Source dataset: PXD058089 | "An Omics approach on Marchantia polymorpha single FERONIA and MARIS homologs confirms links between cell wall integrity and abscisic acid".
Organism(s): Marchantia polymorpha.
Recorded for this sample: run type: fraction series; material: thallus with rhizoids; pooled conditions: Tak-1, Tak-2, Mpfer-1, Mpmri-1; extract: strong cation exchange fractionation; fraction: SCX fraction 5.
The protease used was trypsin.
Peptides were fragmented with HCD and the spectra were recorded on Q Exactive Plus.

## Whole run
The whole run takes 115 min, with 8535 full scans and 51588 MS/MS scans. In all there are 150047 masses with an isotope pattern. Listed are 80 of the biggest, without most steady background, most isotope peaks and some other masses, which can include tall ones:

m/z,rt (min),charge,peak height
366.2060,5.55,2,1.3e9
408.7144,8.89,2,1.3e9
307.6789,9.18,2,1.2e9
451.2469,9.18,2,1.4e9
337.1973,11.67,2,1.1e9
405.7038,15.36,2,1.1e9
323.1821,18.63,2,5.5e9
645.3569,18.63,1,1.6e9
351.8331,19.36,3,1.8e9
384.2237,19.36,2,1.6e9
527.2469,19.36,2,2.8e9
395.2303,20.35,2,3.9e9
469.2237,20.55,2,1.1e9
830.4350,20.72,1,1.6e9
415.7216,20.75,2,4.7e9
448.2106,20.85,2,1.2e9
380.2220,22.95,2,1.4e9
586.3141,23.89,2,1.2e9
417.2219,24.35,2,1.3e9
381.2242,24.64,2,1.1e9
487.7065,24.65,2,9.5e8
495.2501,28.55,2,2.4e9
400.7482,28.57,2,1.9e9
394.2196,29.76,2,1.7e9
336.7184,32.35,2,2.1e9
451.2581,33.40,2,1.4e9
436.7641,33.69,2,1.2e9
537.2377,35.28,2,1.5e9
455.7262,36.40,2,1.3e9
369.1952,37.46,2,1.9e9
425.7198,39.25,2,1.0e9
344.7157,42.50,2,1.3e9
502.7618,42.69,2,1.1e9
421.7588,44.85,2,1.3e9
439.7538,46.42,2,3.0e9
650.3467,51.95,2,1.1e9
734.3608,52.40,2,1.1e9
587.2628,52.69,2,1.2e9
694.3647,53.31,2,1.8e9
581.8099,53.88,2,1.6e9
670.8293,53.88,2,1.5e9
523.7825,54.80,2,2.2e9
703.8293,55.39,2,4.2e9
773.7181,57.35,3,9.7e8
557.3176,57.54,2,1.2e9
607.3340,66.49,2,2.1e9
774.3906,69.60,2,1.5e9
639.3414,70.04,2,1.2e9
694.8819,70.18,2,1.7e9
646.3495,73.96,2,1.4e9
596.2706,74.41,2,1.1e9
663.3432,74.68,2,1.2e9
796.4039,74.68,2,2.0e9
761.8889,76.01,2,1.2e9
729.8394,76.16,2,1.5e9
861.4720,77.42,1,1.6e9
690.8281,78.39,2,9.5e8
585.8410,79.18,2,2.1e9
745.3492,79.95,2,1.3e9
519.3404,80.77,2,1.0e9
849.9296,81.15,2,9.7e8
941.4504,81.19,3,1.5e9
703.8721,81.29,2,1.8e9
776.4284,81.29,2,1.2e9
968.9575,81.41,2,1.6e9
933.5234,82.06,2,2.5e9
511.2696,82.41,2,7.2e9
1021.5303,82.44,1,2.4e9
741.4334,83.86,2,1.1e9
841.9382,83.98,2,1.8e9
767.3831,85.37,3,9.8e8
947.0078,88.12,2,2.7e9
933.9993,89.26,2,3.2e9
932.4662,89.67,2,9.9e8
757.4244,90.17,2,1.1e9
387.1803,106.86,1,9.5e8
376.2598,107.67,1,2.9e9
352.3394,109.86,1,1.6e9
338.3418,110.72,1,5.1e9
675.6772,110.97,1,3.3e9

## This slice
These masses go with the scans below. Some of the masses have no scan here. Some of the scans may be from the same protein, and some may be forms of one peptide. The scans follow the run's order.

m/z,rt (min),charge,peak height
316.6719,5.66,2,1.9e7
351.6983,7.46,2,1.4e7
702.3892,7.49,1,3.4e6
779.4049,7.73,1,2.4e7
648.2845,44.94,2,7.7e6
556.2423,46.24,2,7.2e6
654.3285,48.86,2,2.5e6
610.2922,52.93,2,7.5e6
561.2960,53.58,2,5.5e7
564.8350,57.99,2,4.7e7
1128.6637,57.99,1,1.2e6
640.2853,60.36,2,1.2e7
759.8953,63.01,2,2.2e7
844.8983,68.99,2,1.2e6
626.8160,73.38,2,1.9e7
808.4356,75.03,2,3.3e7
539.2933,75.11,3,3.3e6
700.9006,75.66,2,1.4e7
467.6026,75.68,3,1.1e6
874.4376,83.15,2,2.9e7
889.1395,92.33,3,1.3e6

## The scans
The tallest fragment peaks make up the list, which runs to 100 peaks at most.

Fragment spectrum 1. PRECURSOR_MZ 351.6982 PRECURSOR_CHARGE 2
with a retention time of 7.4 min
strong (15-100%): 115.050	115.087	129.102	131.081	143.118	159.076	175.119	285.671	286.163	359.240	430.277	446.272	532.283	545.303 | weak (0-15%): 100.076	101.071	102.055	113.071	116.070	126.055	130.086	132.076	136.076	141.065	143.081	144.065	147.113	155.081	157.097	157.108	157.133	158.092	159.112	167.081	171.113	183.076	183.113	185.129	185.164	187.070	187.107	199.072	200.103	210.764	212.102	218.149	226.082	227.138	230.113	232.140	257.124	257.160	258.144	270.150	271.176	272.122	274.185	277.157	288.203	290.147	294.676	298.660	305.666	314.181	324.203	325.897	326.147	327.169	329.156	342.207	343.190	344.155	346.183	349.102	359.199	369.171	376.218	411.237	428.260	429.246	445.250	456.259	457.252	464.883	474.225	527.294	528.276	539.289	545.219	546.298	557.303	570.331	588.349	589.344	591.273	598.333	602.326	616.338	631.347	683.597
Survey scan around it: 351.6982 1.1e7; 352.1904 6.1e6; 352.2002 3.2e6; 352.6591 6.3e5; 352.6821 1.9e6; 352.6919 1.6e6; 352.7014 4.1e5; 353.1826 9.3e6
Labelled peaks: 175.12 y1, 232.14 y2, 346.18 y3, 445.25 y4, 532.28 y5, 631.35 y6, 171.11 b2, 258.14 b3, 528.28 b6, 157.11 y1-H2O, 158.09 y1-NH3, 329.16 y3-NH3, 143.12 a2
Top hit: AVSVNGR
Confidence: almost certain, 99%
Source protein: CSN8/PSMD8/EIF3K domain-containing protein (AXG93_48s1030, A0A176VXY0)

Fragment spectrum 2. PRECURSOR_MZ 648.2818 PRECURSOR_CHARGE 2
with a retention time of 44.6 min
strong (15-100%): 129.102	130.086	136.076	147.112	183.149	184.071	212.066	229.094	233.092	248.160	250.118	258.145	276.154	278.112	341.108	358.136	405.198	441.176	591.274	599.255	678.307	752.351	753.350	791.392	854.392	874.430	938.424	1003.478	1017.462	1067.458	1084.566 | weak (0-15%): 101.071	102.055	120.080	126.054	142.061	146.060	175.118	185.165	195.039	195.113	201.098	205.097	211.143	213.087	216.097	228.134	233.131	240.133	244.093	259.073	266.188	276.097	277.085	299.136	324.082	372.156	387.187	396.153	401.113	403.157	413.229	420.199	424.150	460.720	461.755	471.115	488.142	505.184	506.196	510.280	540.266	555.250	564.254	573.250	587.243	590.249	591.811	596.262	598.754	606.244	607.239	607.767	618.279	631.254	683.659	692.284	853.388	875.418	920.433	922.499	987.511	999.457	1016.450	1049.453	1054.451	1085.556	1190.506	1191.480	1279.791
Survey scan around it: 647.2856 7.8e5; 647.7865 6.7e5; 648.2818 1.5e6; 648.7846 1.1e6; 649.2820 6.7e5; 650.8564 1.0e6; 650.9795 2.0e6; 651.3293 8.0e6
Labelled peaks: 147.11 y1, 276.15 y2, 405.20 y3, 591.27 y4, 678.31 y5, 791.39 y6, 938.42 y7, 1067.46 y8, 229.09 b2, 358.14 b3, 129.10 y1-H2O, 130.09 y1-NH3, 258.15 y2-H2O, 387.19 y3-H2O, 874.43 y7-CH4SO, 1049.45 y8-H2O, 212.07 b2-NH3, 341.11 b3-NH3, 488.14 b4-NH3, 201.10 a2, 403.16 internal SWE, 102.06 imm. E
Top hit: NNEM[Oxidation]LSWEEK
Confidence: almost certain, 99%
Source protein: Phytoene dehydrogenase (AXG93_2255s1080, A0A176W9U0)

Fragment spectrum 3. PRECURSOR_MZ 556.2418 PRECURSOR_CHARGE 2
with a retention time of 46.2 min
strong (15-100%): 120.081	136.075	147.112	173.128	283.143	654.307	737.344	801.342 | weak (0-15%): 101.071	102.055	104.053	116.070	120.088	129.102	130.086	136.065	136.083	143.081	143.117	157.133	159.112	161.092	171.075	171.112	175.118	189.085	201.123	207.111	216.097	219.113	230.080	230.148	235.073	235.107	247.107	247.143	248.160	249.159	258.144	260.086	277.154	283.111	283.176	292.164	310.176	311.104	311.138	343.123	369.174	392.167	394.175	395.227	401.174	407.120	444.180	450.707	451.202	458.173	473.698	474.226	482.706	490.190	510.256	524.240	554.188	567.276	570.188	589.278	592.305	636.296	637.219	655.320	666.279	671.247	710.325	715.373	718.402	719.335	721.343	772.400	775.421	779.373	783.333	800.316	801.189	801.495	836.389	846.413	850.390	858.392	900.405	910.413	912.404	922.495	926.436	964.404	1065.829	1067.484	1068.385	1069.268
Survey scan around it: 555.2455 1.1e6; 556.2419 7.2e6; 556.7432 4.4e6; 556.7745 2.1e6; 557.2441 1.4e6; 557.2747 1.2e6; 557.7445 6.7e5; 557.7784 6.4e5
Labelled peaks: 147.11 y1, 248.16 y2, 395.23 y3, 510.26 y4, 567.28 y5, 654.31 y6, 801.34 y7, 401.17 y7(2+), 964.40 y8, 482.71 y8(2+), 311.14 b2, 458.17 b3, 129.10 y1-H2O, 130.09 y1-NH3, 230.15 y2-H2O, 636.30 y6-H2O, 737.34 y7-CH4SO, 783.33 y7-H2O, 369.17 y7-CH4SO(2+), 392.17 y7-H2O(2+), 900.41 y8-CH4SO, 450.71 y8-CH4SO(2+), 473.70 y8-H2O(2+), 394.18 b3-CH4SO, 283.14 a2, 524.24 parent-CH4SO(2+), 235.07 internal M[Oxidation]S, 260.09 internal SGD, 283.11 internal YM[Oxidation]-CO, 311.10 internal YM[Oxidation], 407.12 internal M[Oxidation]SGD, 104.05 imm. M, 120.08 imm. F, 136.08 imm. Y
Top hit: FYM[Oxidation]SGDFTK
Confidence: almost certain, 99%
Source protein: Phytoene dehydrogenase (AXG93_2255s1080, A0A176W9U0)

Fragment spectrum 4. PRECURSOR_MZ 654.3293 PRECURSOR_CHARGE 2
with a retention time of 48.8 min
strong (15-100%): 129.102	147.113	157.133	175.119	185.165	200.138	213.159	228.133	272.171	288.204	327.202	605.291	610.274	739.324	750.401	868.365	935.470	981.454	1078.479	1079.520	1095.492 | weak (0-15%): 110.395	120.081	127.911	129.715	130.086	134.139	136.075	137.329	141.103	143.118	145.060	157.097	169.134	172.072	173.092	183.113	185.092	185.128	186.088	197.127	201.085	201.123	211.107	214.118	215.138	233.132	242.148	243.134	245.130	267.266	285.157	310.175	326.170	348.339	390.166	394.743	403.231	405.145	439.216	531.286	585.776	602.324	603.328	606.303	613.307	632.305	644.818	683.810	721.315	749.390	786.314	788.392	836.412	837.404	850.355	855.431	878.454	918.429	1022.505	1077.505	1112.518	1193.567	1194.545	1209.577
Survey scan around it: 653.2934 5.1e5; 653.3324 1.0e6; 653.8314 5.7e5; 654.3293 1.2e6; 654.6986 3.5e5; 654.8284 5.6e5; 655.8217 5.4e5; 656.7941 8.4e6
Labelled peaks: 147.11 y1, 310.18 y2, 439.22 y3, 739.32 y6, 868.37 y7, 981.45 y8, 1095.49 y9, 213.16 b2, 327.20 b3, 129.10 y1-H2O, 130.09 y1-NH3, 721.32 y6-H2O, 850.36 y7-H2O, 185.17 a2, 172.07 internal GN, 200.14 internal NL-CO, 214.12 internal VN, 215.14 internal LE-CO, 228.13 internal NL, 243.13 internal LE, 136.08 imm. Y
Top hit: IVNLEEGNEYK
Confidence: almost certain, 99%
Source protein: Fe2OG dioxygenase domain-containing protein (Mp_3g00190, A0AAF6AVT3)

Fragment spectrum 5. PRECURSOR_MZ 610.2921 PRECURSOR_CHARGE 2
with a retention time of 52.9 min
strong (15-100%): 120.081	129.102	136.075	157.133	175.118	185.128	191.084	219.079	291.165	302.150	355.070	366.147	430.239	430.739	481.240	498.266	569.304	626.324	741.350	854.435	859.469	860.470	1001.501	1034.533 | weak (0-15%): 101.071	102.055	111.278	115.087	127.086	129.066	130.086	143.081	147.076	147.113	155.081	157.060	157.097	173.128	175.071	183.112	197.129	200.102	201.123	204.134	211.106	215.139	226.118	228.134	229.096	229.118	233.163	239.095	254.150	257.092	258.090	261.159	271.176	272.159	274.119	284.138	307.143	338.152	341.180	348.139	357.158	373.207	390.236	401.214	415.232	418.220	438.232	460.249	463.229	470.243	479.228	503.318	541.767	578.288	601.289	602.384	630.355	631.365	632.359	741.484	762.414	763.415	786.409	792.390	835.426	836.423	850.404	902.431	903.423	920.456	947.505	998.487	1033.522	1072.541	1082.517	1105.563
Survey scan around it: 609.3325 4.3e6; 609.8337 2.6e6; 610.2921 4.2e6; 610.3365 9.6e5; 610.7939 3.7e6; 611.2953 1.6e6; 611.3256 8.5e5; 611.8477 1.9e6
Labelled peaks: 175.12 y1, 401.21 y3, 498.27 y4, 569.30 y5, 626.32 y6, 741.35 y7, 854.44 y8, 1001.50 y9, 1072.54 y10, 219.08 b2, 366.15 b3, 479.23 b4, 481.24 y4-NH3, 836.42 y8-H2O, 155.08 b2-CH4SO, 302.15 b3-CH4SO, 348.14 b3-H2O, 415.23 b4-CH4SO, 191.08 a2, 338.15 a3, 578.29 parent-CH4SO(2+), 601.29 parent-H2O(2+), 101.07 internal GA-CO, 129.07 internal GA, 201.12 internal LD-CO, 226.12 internal GAP, 229.12 internal LD, 233.16 internal FL-CO, 261.16 internal FL, 102.06 imm. E, 120.08 imm. F
Top hit: M[Oxidation]AFLDGAPPER
Confidence: almost certain, 99%
Source protein: Phytoene dehydrogenase (AXG93_2255s1080, A0A176W9U0)
Looks chimeric with: LASSPC[Carbamidomethyl]VLVSGK/2 at m/z 609.33, with 147.11 y1, 185.13 b2, 204.13 y2, 272.16 b3, 291.17 y3, 390.24 y4, 503.32 y5, 602.38 y6, 762.41 y7, 859.47 y8

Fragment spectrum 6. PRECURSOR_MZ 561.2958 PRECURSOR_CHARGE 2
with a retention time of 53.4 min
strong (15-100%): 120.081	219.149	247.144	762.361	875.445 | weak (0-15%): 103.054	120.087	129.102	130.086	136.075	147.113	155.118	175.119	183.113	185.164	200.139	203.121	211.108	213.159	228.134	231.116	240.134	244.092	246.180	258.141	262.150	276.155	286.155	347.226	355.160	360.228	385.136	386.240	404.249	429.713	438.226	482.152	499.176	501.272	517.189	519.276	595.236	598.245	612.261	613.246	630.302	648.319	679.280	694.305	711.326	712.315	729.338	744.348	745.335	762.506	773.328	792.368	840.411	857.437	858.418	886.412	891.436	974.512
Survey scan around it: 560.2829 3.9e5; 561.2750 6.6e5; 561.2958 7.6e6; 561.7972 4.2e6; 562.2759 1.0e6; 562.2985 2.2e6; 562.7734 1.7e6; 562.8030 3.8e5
Labelled peaks: 147.11 y1, 246.18 y2, 347.23 y3, 404.25 y4, 519.28 y5, 648.32 y6, 762.36 y7, 875.45 y8, 438.23 y8(2+), 974.51 y9, 247.14 b2, 360.23 b3, 129.10 y1-H2O, 130.09 y1-NH3, 386.24 y4-H2O, 630.30 y6-H2O, 744.35 y7-H2O, 745.34 y7-NH3, 857.44 y8-H2O, 858.42 y8-NH3, 429.71 y8-NH3(2+), 219.15 a2, 185.16 internal VL-CO, 200.14 internal LN-CO, 213.16 internal VL, 228.13 internal LN, 244.09 internal NE, 120.08 imm. F
Top hit: FVLNEDGTVK
Confidence: almost certain, 99%
Source protein: Phytoene dehydrogenase (AXG93_2255s1080, A0A176W9U0)

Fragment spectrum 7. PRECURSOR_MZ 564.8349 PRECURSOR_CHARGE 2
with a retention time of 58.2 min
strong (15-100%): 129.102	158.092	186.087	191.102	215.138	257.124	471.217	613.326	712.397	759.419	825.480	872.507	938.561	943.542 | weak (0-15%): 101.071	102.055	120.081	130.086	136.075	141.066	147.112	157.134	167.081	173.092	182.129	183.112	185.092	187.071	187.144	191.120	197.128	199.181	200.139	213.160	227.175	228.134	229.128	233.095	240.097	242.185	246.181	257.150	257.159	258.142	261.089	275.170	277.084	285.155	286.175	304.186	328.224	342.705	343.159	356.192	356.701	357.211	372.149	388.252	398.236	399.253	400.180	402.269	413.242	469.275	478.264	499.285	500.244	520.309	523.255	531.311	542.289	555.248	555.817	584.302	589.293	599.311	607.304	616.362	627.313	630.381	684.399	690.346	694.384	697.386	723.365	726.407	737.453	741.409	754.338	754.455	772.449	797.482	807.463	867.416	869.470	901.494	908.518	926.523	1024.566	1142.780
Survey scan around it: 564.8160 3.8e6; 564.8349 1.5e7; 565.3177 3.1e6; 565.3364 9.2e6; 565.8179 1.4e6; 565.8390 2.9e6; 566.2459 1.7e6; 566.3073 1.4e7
Labelled peaks: 191.10 y2, 304.19 y3, 772.45 y9, 242.19 b2, 357.21 b3, 542.29 b6, 613.33 b7, 712.40 b8, 356.70 b8(2+), 825.48 b9, 413.24 b9(2+), 938.56 b10, 520.31 b11(2+), 173.09 y2-H2O, 286.18 y3-H2O, 399.25 y4-H2O, 869.47 y10-H2O, 499.29 y11-H2O(2+), 694.38 b8-H2O, 807.46 b9-H2O, 684.40 a8, 797.48 a9, 186.09 internal AGG, 187.07 internal DA, 187.14 internal LT-CO, 197.13 internal LT-H2O, 199.18 internal IL-CO, 213.16 internal VI, 215.14 internal LT, 227.18 internal IL, 228.13 internal GAV, 257.12 internal AGGA, 285.16 internal GGAV, 328.22 internal ILT
Top hit: IKDAGGAVILTA
Confidence: almost certain, 99%
Source protein: Large ribosomal subunit protein uL15/eL18 domain-containing protein (AXG93_1278s1100, A0A176WUG8)

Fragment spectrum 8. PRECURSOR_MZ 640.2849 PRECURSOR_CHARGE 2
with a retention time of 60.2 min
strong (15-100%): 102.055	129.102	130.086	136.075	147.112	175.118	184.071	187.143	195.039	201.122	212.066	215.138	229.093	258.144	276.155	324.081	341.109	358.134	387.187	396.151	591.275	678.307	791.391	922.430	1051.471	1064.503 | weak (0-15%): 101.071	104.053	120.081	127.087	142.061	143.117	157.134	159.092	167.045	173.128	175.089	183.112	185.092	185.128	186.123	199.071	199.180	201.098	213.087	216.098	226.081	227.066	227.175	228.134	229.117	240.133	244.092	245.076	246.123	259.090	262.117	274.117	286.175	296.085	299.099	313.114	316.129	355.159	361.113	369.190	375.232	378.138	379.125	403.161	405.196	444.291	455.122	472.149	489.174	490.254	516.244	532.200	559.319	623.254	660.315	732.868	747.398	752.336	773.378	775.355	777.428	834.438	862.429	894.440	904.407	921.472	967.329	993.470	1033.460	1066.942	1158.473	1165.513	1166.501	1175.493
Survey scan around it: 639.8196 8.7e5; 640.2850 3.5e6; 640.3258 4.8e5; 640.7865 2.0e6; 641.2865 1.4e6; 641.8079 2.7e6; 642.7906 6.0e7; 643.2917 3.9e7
Against scan 2, the neutral mass is about 15.99 Da lighter. The peaks in common include that scan's b2, b3, y1, y2, y3, y4, y5 and y6. Shifted by that mass: scan 2's y7 to 922.43, y8 to 1051.47.
Labelled peaks: 147.11 y1, 276.16 y2, 405.20 y3, 591.28 y4, 678.31 y5, 791.39 y6, 922.43 y7, 1051.47 y8, 1165.51 y9, 229.09 b2, 358.13 b3, 489.17 b4, 129.10 y1-H2O, 130.09 y1-NH3, 258.14 y2-H2O, 387.19 y3-H2O, 773.38 y6-H2O, 1033.46 y8-H2O, 212.07 b2-NH3, 341.11 b3-NH3, 472.15 b4-NH3, 201.10 a2, 173.13 internal LS-CO, 183.11 internal LS-H2O, 201.12 internal LS, 216.10 internal NE-CO, 226.08 internal NE-H2O, 244.09 internal NE, 246.12 internal SW-CO, 259.09 internal EE, 274.12 internal SW, 316.13 internal WE, 403.16 internal SWE, 516.24 internal LSWE, 532.20 internal SWEE, 102.06 imm. E, 104.05 imm. M, 159.09 imm. W
Top hit: NNEMLSWEEK
Confidence: almost certain, 99%
Source protein: Phytoene dehydrogenase (AXG93_2255s1080, A0A176W9U0)

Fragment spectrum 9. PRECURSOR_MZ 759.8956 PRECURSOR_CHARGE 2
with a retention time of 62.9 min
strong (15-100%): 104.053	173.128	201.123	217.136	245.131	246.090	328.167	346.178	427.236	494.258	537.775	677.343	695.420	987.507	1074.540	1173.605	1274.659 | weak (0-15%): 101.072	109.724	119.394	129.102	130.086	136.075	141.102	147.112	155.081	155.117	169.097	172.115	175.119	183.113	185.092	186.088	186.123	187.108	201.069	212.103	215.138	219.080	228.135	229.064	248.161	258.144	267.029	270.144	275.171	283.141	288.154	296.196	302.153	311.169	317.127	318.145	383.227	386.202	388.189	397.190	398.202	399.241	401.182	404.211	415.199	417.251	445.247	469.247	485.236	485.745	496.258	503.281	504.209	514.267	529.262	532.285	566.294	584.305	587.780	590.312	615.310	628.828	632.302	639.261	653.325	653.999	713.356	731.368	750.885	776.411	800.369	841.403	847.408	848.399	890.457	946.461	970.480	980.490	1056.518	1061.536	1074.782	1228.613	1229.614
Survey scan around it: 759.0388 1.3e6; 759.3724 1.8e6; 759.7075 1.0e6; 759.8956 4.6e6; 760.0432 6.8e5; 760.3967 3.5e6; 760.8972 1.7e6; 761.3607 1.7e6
Labelled peaks: 147.11 y1, 275.17 y2, 404.21 y3, 503.28 y4, 590.31 y5, 677.34 y6, 776.41 y7, 890.46 y8, 987.51 y9, 494.26 y9(2+), 1074.54 y10, 537.78 y10(2+), 1173.61 y11, 1274.66 y12, 245.13 b2, 346.18 b3, 445.25 b4, 129.10 y1-H2O, 130.09 y1-NH3, 258.14 y2-NH3, 386.20 y3-H2O, 970.48 y9-NH3, 485.75 y9-NH3(2+), 529.26 y10-NH3(2+), 628.83 y12-H2O(2+), 328.17 b3-H2O, 427.24 b4-H2O, 514.27 b5-H2O, 217.14 a2, 417.25 a4, 750.89 parent-H2O(2+), 169.10 internal VS-H2O, 173.13 internal TV-CO, 183.11 internal TV-H2O, 185.09 internal SP, 187.11 internal VS, 201.12 internal TV, 212.10 internal PN, 215.14 internal LT, 270.14 internal TVS-H2O, 288.15 internal TVS, 311.17 internal PNV, 398.20 internal VSPN, 485.24 internal PNVSS, 584.31 internal PNVSSV, 101.07 imm. Q, 104.05 imm. M
Top hit: MLTVSPNVSSVEQK
Confidence: almost certain, 99%
Source protein: CSN8/PSMD8/EIF3K domain-containing protein (AXG93_48s1030, A0A176VXY0)

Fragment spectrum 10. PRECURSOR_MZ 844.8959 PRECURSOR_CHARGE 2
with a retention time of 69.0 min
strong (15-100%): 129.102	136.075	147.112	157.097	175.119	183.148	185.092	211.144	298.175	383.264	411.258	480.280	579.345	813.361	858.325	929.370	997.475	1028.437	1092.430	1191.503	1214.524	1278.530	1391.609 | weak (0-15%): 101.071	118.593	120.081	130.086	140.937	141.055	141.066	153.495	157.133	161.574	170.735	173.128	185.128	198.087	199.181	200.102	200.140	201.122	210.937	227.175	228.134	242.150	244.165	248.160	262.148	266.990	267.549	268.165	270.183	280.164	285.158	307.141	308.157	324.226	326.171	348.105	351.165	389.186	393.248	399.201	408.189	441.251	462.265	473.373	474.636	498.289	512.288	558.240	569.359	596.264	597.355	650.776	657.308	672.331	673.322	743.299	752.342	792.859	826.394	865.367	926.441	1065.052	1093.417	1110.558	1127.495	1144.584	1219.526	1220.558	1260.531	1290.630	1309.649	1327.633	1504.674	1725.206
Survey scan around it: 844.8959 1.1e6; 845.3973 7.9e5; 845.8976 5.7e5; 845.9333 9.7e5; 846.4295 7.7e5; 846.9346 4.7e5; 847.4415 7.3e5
Labelled peaks: 147.11 y1, 307.14 y2, 408.19 y3, 596.26 y5, 743.30 y6, 858.33 y7, 929.37 y8, 1092.43 y9, 1191.50 y10, 1278.53 y11, 1391.61 y12, 1504.67 y13, 185.09 b2, 298.18 b3, 411.26 b4, 498.29 b5, 597.36 b6, 129.10 y1-H2O, 130.09 y1-NH3, 865.37 y8-CH4SO, 1028.44 y9-CH4SO, 1127.50 y10-CH4SO, 1214.52 y11-CH4SO, 1260.53 y11-H2O, 792.86 y14-NH3(2+), 280.16 b3-H2O, 393.25 b4-H2O, 480.28 b5-H2O, 579.35 b6-H2O, 157.10 a2, 270.18 a3, 383.26 a4, 569.36 a6, 173.13 internal LS-CO, 183.15 internal PL-CO, 199.18 internal LL-CO, 201.12 internal LS, 211.14 internal PL, 227.18 internal LL, 324.23 internal PLL, 136.08 imm. Y
Top hit: SPLLSVYADM[Oxidation]STTC[Carbamidomethyl]K
Confidence: almost certain, 99%
Source protein: Phytoene dehydrogenase (AXG93_2255s1080, A0A176W9U0)

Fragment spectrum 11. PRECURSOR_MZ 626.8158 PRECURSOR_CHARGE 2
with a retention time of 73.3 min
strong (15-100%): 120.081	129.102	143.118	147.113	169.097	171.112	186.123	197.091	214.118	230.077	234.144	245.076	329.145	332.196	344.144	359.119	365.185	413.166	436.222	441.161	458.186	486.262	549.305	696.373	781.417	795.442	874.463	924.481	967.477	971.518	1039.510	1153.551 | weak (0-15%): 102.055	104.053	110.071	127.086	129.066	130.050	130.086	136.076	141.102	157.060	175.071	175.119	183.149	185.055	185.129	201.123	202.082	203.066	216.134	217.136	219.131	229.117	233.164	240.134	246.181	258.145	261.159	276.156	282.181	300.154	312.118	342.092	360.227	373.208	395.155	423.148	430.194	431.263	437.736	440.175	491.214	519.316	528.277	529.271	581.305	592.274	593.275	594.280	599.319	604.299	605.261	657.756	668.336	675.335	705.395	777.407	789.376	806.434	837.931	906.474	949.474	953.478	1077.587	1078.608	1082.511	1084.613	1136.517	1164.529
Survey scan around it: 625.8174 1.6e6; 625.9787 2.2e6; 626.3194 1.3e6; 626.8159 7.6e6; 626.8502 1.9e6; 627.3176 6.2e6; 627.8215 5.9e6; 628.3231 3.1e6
Labelled peaks: 147.11 y1, 234.14 y2, 365.19 y3, 436.22 y4, 549.31 y5, 696.37 y6, 795.44 y7, 924.48 y8, 1039.51 y9, 1153.55 y10, 214.12 b2, 329.15 b3, 458.19 b4, 129.10 y1-H2O, 130.09 y1-NH3, 216.13 y2-H2O, 906.47 y8-H2O, 1136.52 y10-NH3, 197.09 b2-NH3, 312.12 b3-NH3, 440.18 b4-H2O, 441.16 b4-NH3, 186.12 a2, 430.19 a4, 185.13 internal IA, 201.12 internal EV-CO, 202.08 internal ND-CO, 229.12 internal EV, 230.08 internal ND, 233.16 internal FI-CO, 245.08 internal DE, 261.16 internal FI, 332.20 internal FIA, 344.14 internal DEV, 359.12 internal NDE, 360.23 internal VFI, 431.26 internal VFIA, 491.21 internal DEVF, 102.06 imm. E, 104.05 imm. M, 120.08 imm. F
Top hit: VNDEVFIAMSK
Confidence: almost certain, 99%
Source protein: Phytoene dehydrogenase (AXG93_2255s1080, A0A176W9U0)

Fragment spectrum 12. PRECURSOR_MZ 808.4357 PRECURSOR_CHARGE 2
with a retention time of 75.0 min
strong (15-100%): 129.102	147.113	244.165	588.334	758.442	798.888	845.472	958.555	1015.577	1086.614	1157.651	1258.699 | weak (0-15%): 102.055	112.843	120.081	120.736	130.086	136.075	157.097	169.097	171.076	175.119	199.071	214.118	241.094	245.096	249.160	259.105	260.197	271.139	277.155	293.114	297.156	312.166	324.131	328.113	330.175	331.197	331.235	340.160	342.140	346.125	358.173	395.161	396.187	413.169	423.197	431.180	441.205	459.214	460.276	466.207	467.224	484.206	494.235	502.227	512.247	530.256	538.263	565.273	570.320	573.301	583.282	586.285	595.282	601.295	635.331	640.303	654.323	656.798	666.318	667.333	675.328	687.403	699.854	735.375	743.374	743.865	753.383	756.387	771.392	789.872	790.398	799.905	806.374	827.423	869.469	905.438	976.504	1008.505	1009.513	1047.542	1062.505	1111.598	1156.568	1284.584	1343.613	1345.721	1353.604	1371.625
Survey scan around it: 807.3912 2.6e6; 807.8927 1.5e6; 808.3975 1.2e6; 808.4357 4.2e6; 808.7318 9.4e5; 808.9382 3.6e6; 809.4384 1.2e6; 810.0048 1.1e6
Labelled peaks: 147.11 y1, 260.20 y2, 331.24 y3, 460.28 y4, 588.33 y5, 687.40 y6, 758.44 y7, 845.47 y8, 958.56 y9, 1015.58 y10, 1086.61 y11, 1157.65 y12, 1258.70 y13, 1345.72 y14, 157.10 b2, 214.12 b3, 271.14 b4, 358.17 b5, 530.26 b7, 601.30 b8, 771.39 b10, 130.09 y1-NH3, 570.32 y5-H2O, 340.16 b5-H2O, 441.21 b6-H2O, 512.25 b7-H2O, 583.28 b8-H2O, 640.30 b9-H2O, 753.38 b10-H2O, 129.10 a2, 330.18 a5, 573.30 a8, 259.11 internal GGGS, 102.06 imm. E
Top hit: VGGGSTAAGLSAVQEAIK
Confidence: almost certain, 99%
Source protein: CSN8/PSMD8/EIF3K domain-containing protein (AXG93_48s1030, A0A176VXY0)

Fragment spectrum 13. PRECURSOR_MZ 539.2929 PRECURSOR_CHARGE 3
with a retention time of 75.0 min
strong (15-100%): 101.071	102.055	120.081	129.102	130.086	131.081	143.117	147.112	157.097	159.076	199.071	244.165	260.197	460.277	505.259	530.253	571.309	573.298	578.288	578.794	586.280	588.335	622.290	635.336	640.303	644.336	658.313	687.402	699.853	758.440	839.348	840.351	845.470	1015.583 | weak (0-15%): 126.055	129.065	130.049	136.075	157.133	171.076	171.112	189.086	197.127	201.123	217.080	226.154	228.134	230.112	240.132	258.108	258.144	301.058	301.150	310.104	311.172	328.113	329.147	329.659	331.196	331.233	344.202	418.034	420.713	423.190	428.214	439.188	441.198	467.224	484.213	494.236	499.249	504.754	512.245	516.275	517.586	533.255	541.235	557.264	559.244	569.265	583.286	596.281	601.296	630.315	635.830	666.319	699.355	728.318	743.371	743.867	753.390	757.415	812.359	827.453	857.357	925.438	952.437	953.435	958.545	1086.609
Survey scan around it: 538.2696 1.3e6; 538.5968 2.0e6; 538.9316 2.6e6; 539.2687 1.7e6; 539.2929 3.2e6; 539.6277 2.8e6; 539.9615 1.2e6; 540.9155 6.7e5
Same neutral mass as scan 12, in a different charge state and at about the same time. The peaks in common include that scan's y4, y5, y6, y7, y8, y9, y10 and y11.
Labelled peaks: 147.11 y1, 260.20 y2, 331.23 y3, 460.28 y4, 588.34 y5, 687.40 y6, 344.20 y6(2+), 758.44 y7, 845.47 y8, 958.55 y9, 1015.58 y10, 1086.61 y11, 157.10 b2, 530.25 b7, 601.30 b8, 658.31 b9, 130.09 y1-NH3, 571.31 y5-NH3, 827.45 y8-H2O, 512.25 b7-H2O, 583.29 b8-H2O, 640.30 b9-H2O, 753.39 b10-H2O, 129.10 a2, 573.30 a8, 630.32 a9, 240.13 internal GLS-H2O, 258.14 internal GLS, 301.15 internal TAAG, 329.15 internal QEA, 428.21 internal AVQE, 101.07 imm. Q, 102.06 imm. E
Top hit: VGGGSTAAGLSAVQEAIK
Confidence: almost certain, 99%
Source protein: CSN8/PSMD8/EIF3K domain-containing protein (AXG93_48s1030, A0A176VXY0)

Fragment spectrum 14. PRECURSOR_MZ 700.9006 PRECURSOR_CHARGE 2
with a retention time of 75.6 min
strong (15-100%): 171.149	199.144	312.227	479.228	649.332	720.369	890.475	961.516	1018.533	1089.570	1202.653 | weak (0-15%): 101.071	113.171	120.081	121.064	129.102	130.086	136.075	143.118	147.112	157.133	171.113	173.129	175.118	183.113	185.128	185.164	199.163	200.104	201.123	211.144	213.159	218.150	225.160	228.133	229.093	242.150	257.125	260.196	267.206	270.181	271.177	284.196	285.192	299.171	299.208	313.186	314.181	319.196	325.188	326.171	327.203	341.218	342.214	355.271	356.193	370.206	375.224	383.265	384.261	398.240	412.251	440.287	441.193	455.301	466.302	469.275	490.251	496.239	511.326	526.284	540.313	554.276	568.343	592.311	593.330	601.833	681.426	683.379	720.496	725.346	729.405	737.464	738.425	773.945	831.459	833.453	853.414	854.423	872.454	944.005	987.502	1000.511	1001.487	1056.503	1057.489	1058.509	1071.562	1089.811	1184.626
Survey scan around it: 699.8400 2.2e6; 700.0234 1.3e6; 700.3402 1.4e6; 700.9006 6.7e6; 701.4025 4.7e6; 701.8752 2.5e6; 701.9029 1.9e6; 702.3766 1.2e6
Labelled peaks: 147.11 y1, 218.15 y2, 319.20 y3, 479.23 y4, 592.31 y5, 649.33 y6, 720.37 y7, 833.45 y8, 890.48 y9, 961.52 y10, 1018.53 y11, 1089.57 y12, 1202.65 y13, 601.83 y13(2+), 199.14 b2, 312.23 b3, 383.27 b4, 440.29 b5, 511.33 b6, 568.34 b7, 681.43 b8, 129.10 y1-H2O, 130.09 y1-NH3, 201.12 y2-NH3, 1071.56 y12-H2O, 171.15 a2, 355.27 a4, 143.12 internal GL-CO, 157.13 internal IA-CO, 171.11 internal GL, 185.13 internal IA, 185.16 internal VI-CO, 200.10 internal AGA, 213.16 internal VI, 242.15 internal IAG, 257.13 internal AGAG, 284.20 internal VIA, 299.17 internal GAGL, 313.19 internal IAGA, 341.22 internal VIAG
Top hit: VVIAGAGLAGLC[Carbamidomethyl]TAK
Confidence: almost certain, 99%
Source protein: Phytoene dehydrogenase (AXG93_2255s1080, A0A176W9U0)

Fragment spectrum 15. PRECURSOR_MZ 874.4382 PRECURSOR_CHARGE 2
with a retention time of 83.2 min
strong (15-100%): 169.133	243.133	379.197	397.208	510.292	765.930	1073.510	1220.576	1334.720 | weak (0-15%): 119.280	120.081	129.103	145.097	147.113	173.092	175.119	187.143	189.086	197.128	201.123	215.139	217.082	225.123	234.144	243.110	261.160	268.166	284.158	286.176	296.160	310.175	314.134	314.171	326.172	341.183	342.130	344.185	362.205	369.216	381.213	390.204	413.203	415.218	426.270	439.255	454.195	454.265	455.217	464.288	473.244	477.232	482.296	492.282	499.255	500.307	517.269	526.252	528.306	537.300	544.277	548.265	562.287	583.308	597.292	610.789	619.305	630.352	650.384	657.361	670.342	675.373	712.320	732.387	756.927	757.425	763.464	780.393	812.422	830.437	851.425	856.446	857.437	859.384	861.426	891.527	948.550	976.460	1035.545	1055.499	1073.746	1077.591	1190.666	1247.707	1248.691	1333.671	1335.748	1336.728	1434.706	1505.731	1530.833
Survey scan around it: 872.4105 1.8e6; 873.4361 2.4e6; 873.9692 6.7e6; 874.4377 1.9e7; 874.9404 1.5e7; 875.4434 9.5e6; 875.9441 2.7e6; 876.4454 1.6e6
Labelled peaks: 147.11 y1, 234.14 y2, 362.21 y3, 477.23 y4, 548.27 y5, 619.31 y6, 732.39 y7, 861.43 y8, 976.46 y9, 1073.51 y10, 1220.58 y11, 610.79 y11(2+), 1333.67 y12, 1434.71 y13, 1505.73 y14, 243.13 b2, 314.17 b3, 415.22 b4, 528.31 b5, 675.37 b6, 129.10 y1-H2O, 1055.50 y10-H2O, 225.12 b2-H2O, 296.16 b3-H2O, 397.21 b4-H2O, 510.29 b5-H2O, 657.36 b6-H2O, 215.14 a2, 286.18 a3, 500.31 a5, 145.10 internal AT-CO, 173.09 internal AT, 261.16 internal LF, 342.13 internal PDE, 526.25 internal PDEIA, 120.08 imm. F
Top hit: ELATLFPDEIAADQSK
Confidence: almost certain, 99%
Source protein: Phytoene dehydrogenase (AXG93_2255s1080, A0A176W9U0)
Looks chimeric with: SEPVSGLEGGALLGVAYK/2 at m/z 873.97, with 217.08 b2, 310.18 y2, 314.13 b3, 381.21 y3, 413.20 b4, 537.30 y5, 650.38 y6, 670.34 b7, 891.53 y9, 948.55 y10, 1077.59 y11, 1334.72 y14

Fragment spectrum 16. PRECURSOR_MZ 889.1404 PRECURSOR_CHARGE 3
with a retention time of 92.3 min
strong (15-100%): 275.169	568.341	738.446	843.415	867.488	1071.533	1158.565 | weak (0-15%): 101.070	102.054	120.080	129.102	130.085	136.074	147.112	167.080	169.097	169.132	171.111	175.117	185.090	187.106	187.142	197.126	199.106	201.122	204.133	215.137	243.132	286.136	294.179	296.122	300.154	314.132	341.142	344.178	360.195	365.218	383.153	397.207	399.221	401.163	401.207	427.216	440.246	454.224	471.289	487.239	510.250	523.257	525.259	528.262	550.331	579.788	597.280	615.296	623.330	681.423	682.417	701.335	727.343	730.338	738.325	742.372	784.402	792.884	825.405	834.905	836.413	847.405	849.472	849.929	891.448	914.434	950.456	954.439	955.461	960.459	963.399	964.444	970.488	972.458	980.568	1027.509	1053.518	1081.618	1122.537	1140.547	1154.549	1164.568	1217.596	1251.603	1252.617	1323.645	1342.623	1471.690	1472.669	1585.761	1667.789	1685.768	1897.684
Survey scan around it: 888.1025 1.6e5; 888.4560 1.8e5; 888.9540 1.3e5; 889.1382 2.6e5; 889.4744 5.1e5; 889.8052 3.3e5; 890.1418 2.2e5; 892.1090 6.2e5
Labelled peaks: 147.11 y1, 204.13 y2, 275.17 y3, 471.29 y5, 568.34 y6, 681.42 y7, 738.45 y8, 867.49 y9, 980.57 y10, 1081.62 y11, 199.11 b2, 397.21 b4, 730.34 b7, 843.42 b8, 972.46 b9, 1071.53 b10, 1158.57 b11, 1471.69 b14, 129.10 y1-H2O, 130.09 y1-NH3, 187.11 y2-NH3, 849.47 y9-H2O, 825.41 b8-H2O, 1053.52 b10-H2O, 1140.55 b11-H2O, 171.11 a2, 167.08 internal SP-H2O, 169.13 internal PV-CO, 185.09 internal SP, 187.14 internal IT-CO, 197.13 internal PV, 215.14 internal IT, 243.13 internal LE, 294.18 internal PPV, 296.12 internal PSE-H2O, 300.15 internal PTT, 314.13 internal PSE, 344.18 internal EIT, 365.22 internal GLPP, 401.16 internal SPSE, 427.22 internal PSEI, 528.26 internal PSEIT, 102.05 imm. E
Top hit: TPPTTTMLEVSPSEITLEGLPPVAGK
Confidence: almost certain, 99%
Source protein: Pentacotripeptide-repeat region of PRORP domain-containing protein (AXG93_154s1570, A0A176VJV0)

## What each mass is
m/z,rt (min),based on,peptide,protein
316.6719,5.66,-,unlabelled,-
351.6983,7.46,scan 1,AVSVNGR,CSN8/PSMD8/EIF3K domain-containing protein (A0A176VXY0)
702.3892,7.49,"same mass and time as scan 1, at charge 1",AVSVNGR,CSN8/PSMD8/EIF3K domain-containing protein (A0A176VXY0)
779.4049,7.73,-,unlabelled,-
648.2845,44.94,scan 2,NNEM[Oxidation]LSWEEK,Phytoene dehydrogenase (A0A176W9U0)
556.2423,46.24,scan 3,FYM[Oxidation]SGDFTK,Phytoene dehydrogenase (A0A176W9U0)
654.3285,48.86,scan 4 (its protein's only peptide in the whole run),IVNLEEGNEYK,Fe2OG dioxygenase domain-containing protein (A0AAF6AVT3) (rests on one peptide)
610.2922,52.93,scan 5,M[Oxidation]AFLDGAPPER,Phytoene dehydrogenase (A0A176W9U0)
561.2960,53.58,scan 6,FVLNEDGTVK,Phytoene dehydrogenase (A0A176W9U0)
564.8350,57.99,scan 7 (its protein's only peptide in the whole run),IKDAGGAVILTA,Large ribosomal subunit protein uL15/eL18 domain-containing protein (A0A176WUG8) (rests on one peptide)
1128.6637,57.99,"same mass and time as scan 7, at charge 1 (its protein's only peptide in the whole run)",IKDAGGAVILTA,Large ribosomal subunit protein uL15/eL18 domain-containing protein (A0A176WUG8) (rests on one peptide)
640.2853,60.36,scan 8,NNEMLSWEEK,Phytoene dehydrogenase (A0A176W9U0)
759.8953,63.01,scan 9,MLTVSPNVSSVEQK,CSN8/PSMD8/EIF3K domain-containing protein (A0A176VXY0)
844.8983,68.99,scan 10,SPLLSVYADM[Oxidation]STTC[Carbamidomethyl]K,Phytoene dehydrogenase (A0A176W9U0)
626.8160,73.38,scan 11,VNDEVFIAMSK,Phytoene dehydrogenase (A0A176W9U0)
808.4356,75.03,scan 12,VGGGSTAAGLSAVQEAIK,CSN8/PSMD8/EIF3K domain-containing protein (A0A176VXY0)
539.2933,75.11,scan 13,VGGGSTAAGLSAVQEAIK,CSN8/PSMD8/EIF3K domain-containing protein (A0A176VXY0)
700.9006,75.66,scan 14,VVIAGAGLAGLC[Carbamidomethyl]TAK,Phytoene dehydrogenase (A0A176W9U0)
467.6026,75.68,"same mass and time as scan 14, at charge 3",VVIAGAGLAGLC[Carbamidomethyl]TAK,Phytoene dehydrogenase (A0A176W9U0)
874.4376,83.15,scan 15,ELATLFPDEIAADQSK,Phytoene dehydrogenase (A0A176W9U0)
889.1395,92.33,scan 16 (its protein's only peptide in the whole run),TPPTTTMLEVSPSEITLEGLPPVAGK,Pentacotripeptide-repeat region of PRORP domain-containing protein (A0A176VJV0) (rests on one peptide)

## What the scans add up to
- Scans 1, 9, 12 and 13: 3 peptides of CSN8/PSMD8/EIF3K domain-containing protein (AXG93_48s1030, A0A176VXY0). These scans cover residues 2-26 and 181-194 of its 212 residues.
- Scans 2, 3, 5, 6, 8, 10, 11, 14 and 15: 8 peptides of Phytoene dehydrogenase (AXG93_2255s1080, A0A176W9U0). These scans cover residues 111-125, 225-234, 273-283, 314-324, 349-358, 430-444, 479-494 and 530-538 of its 580 residues.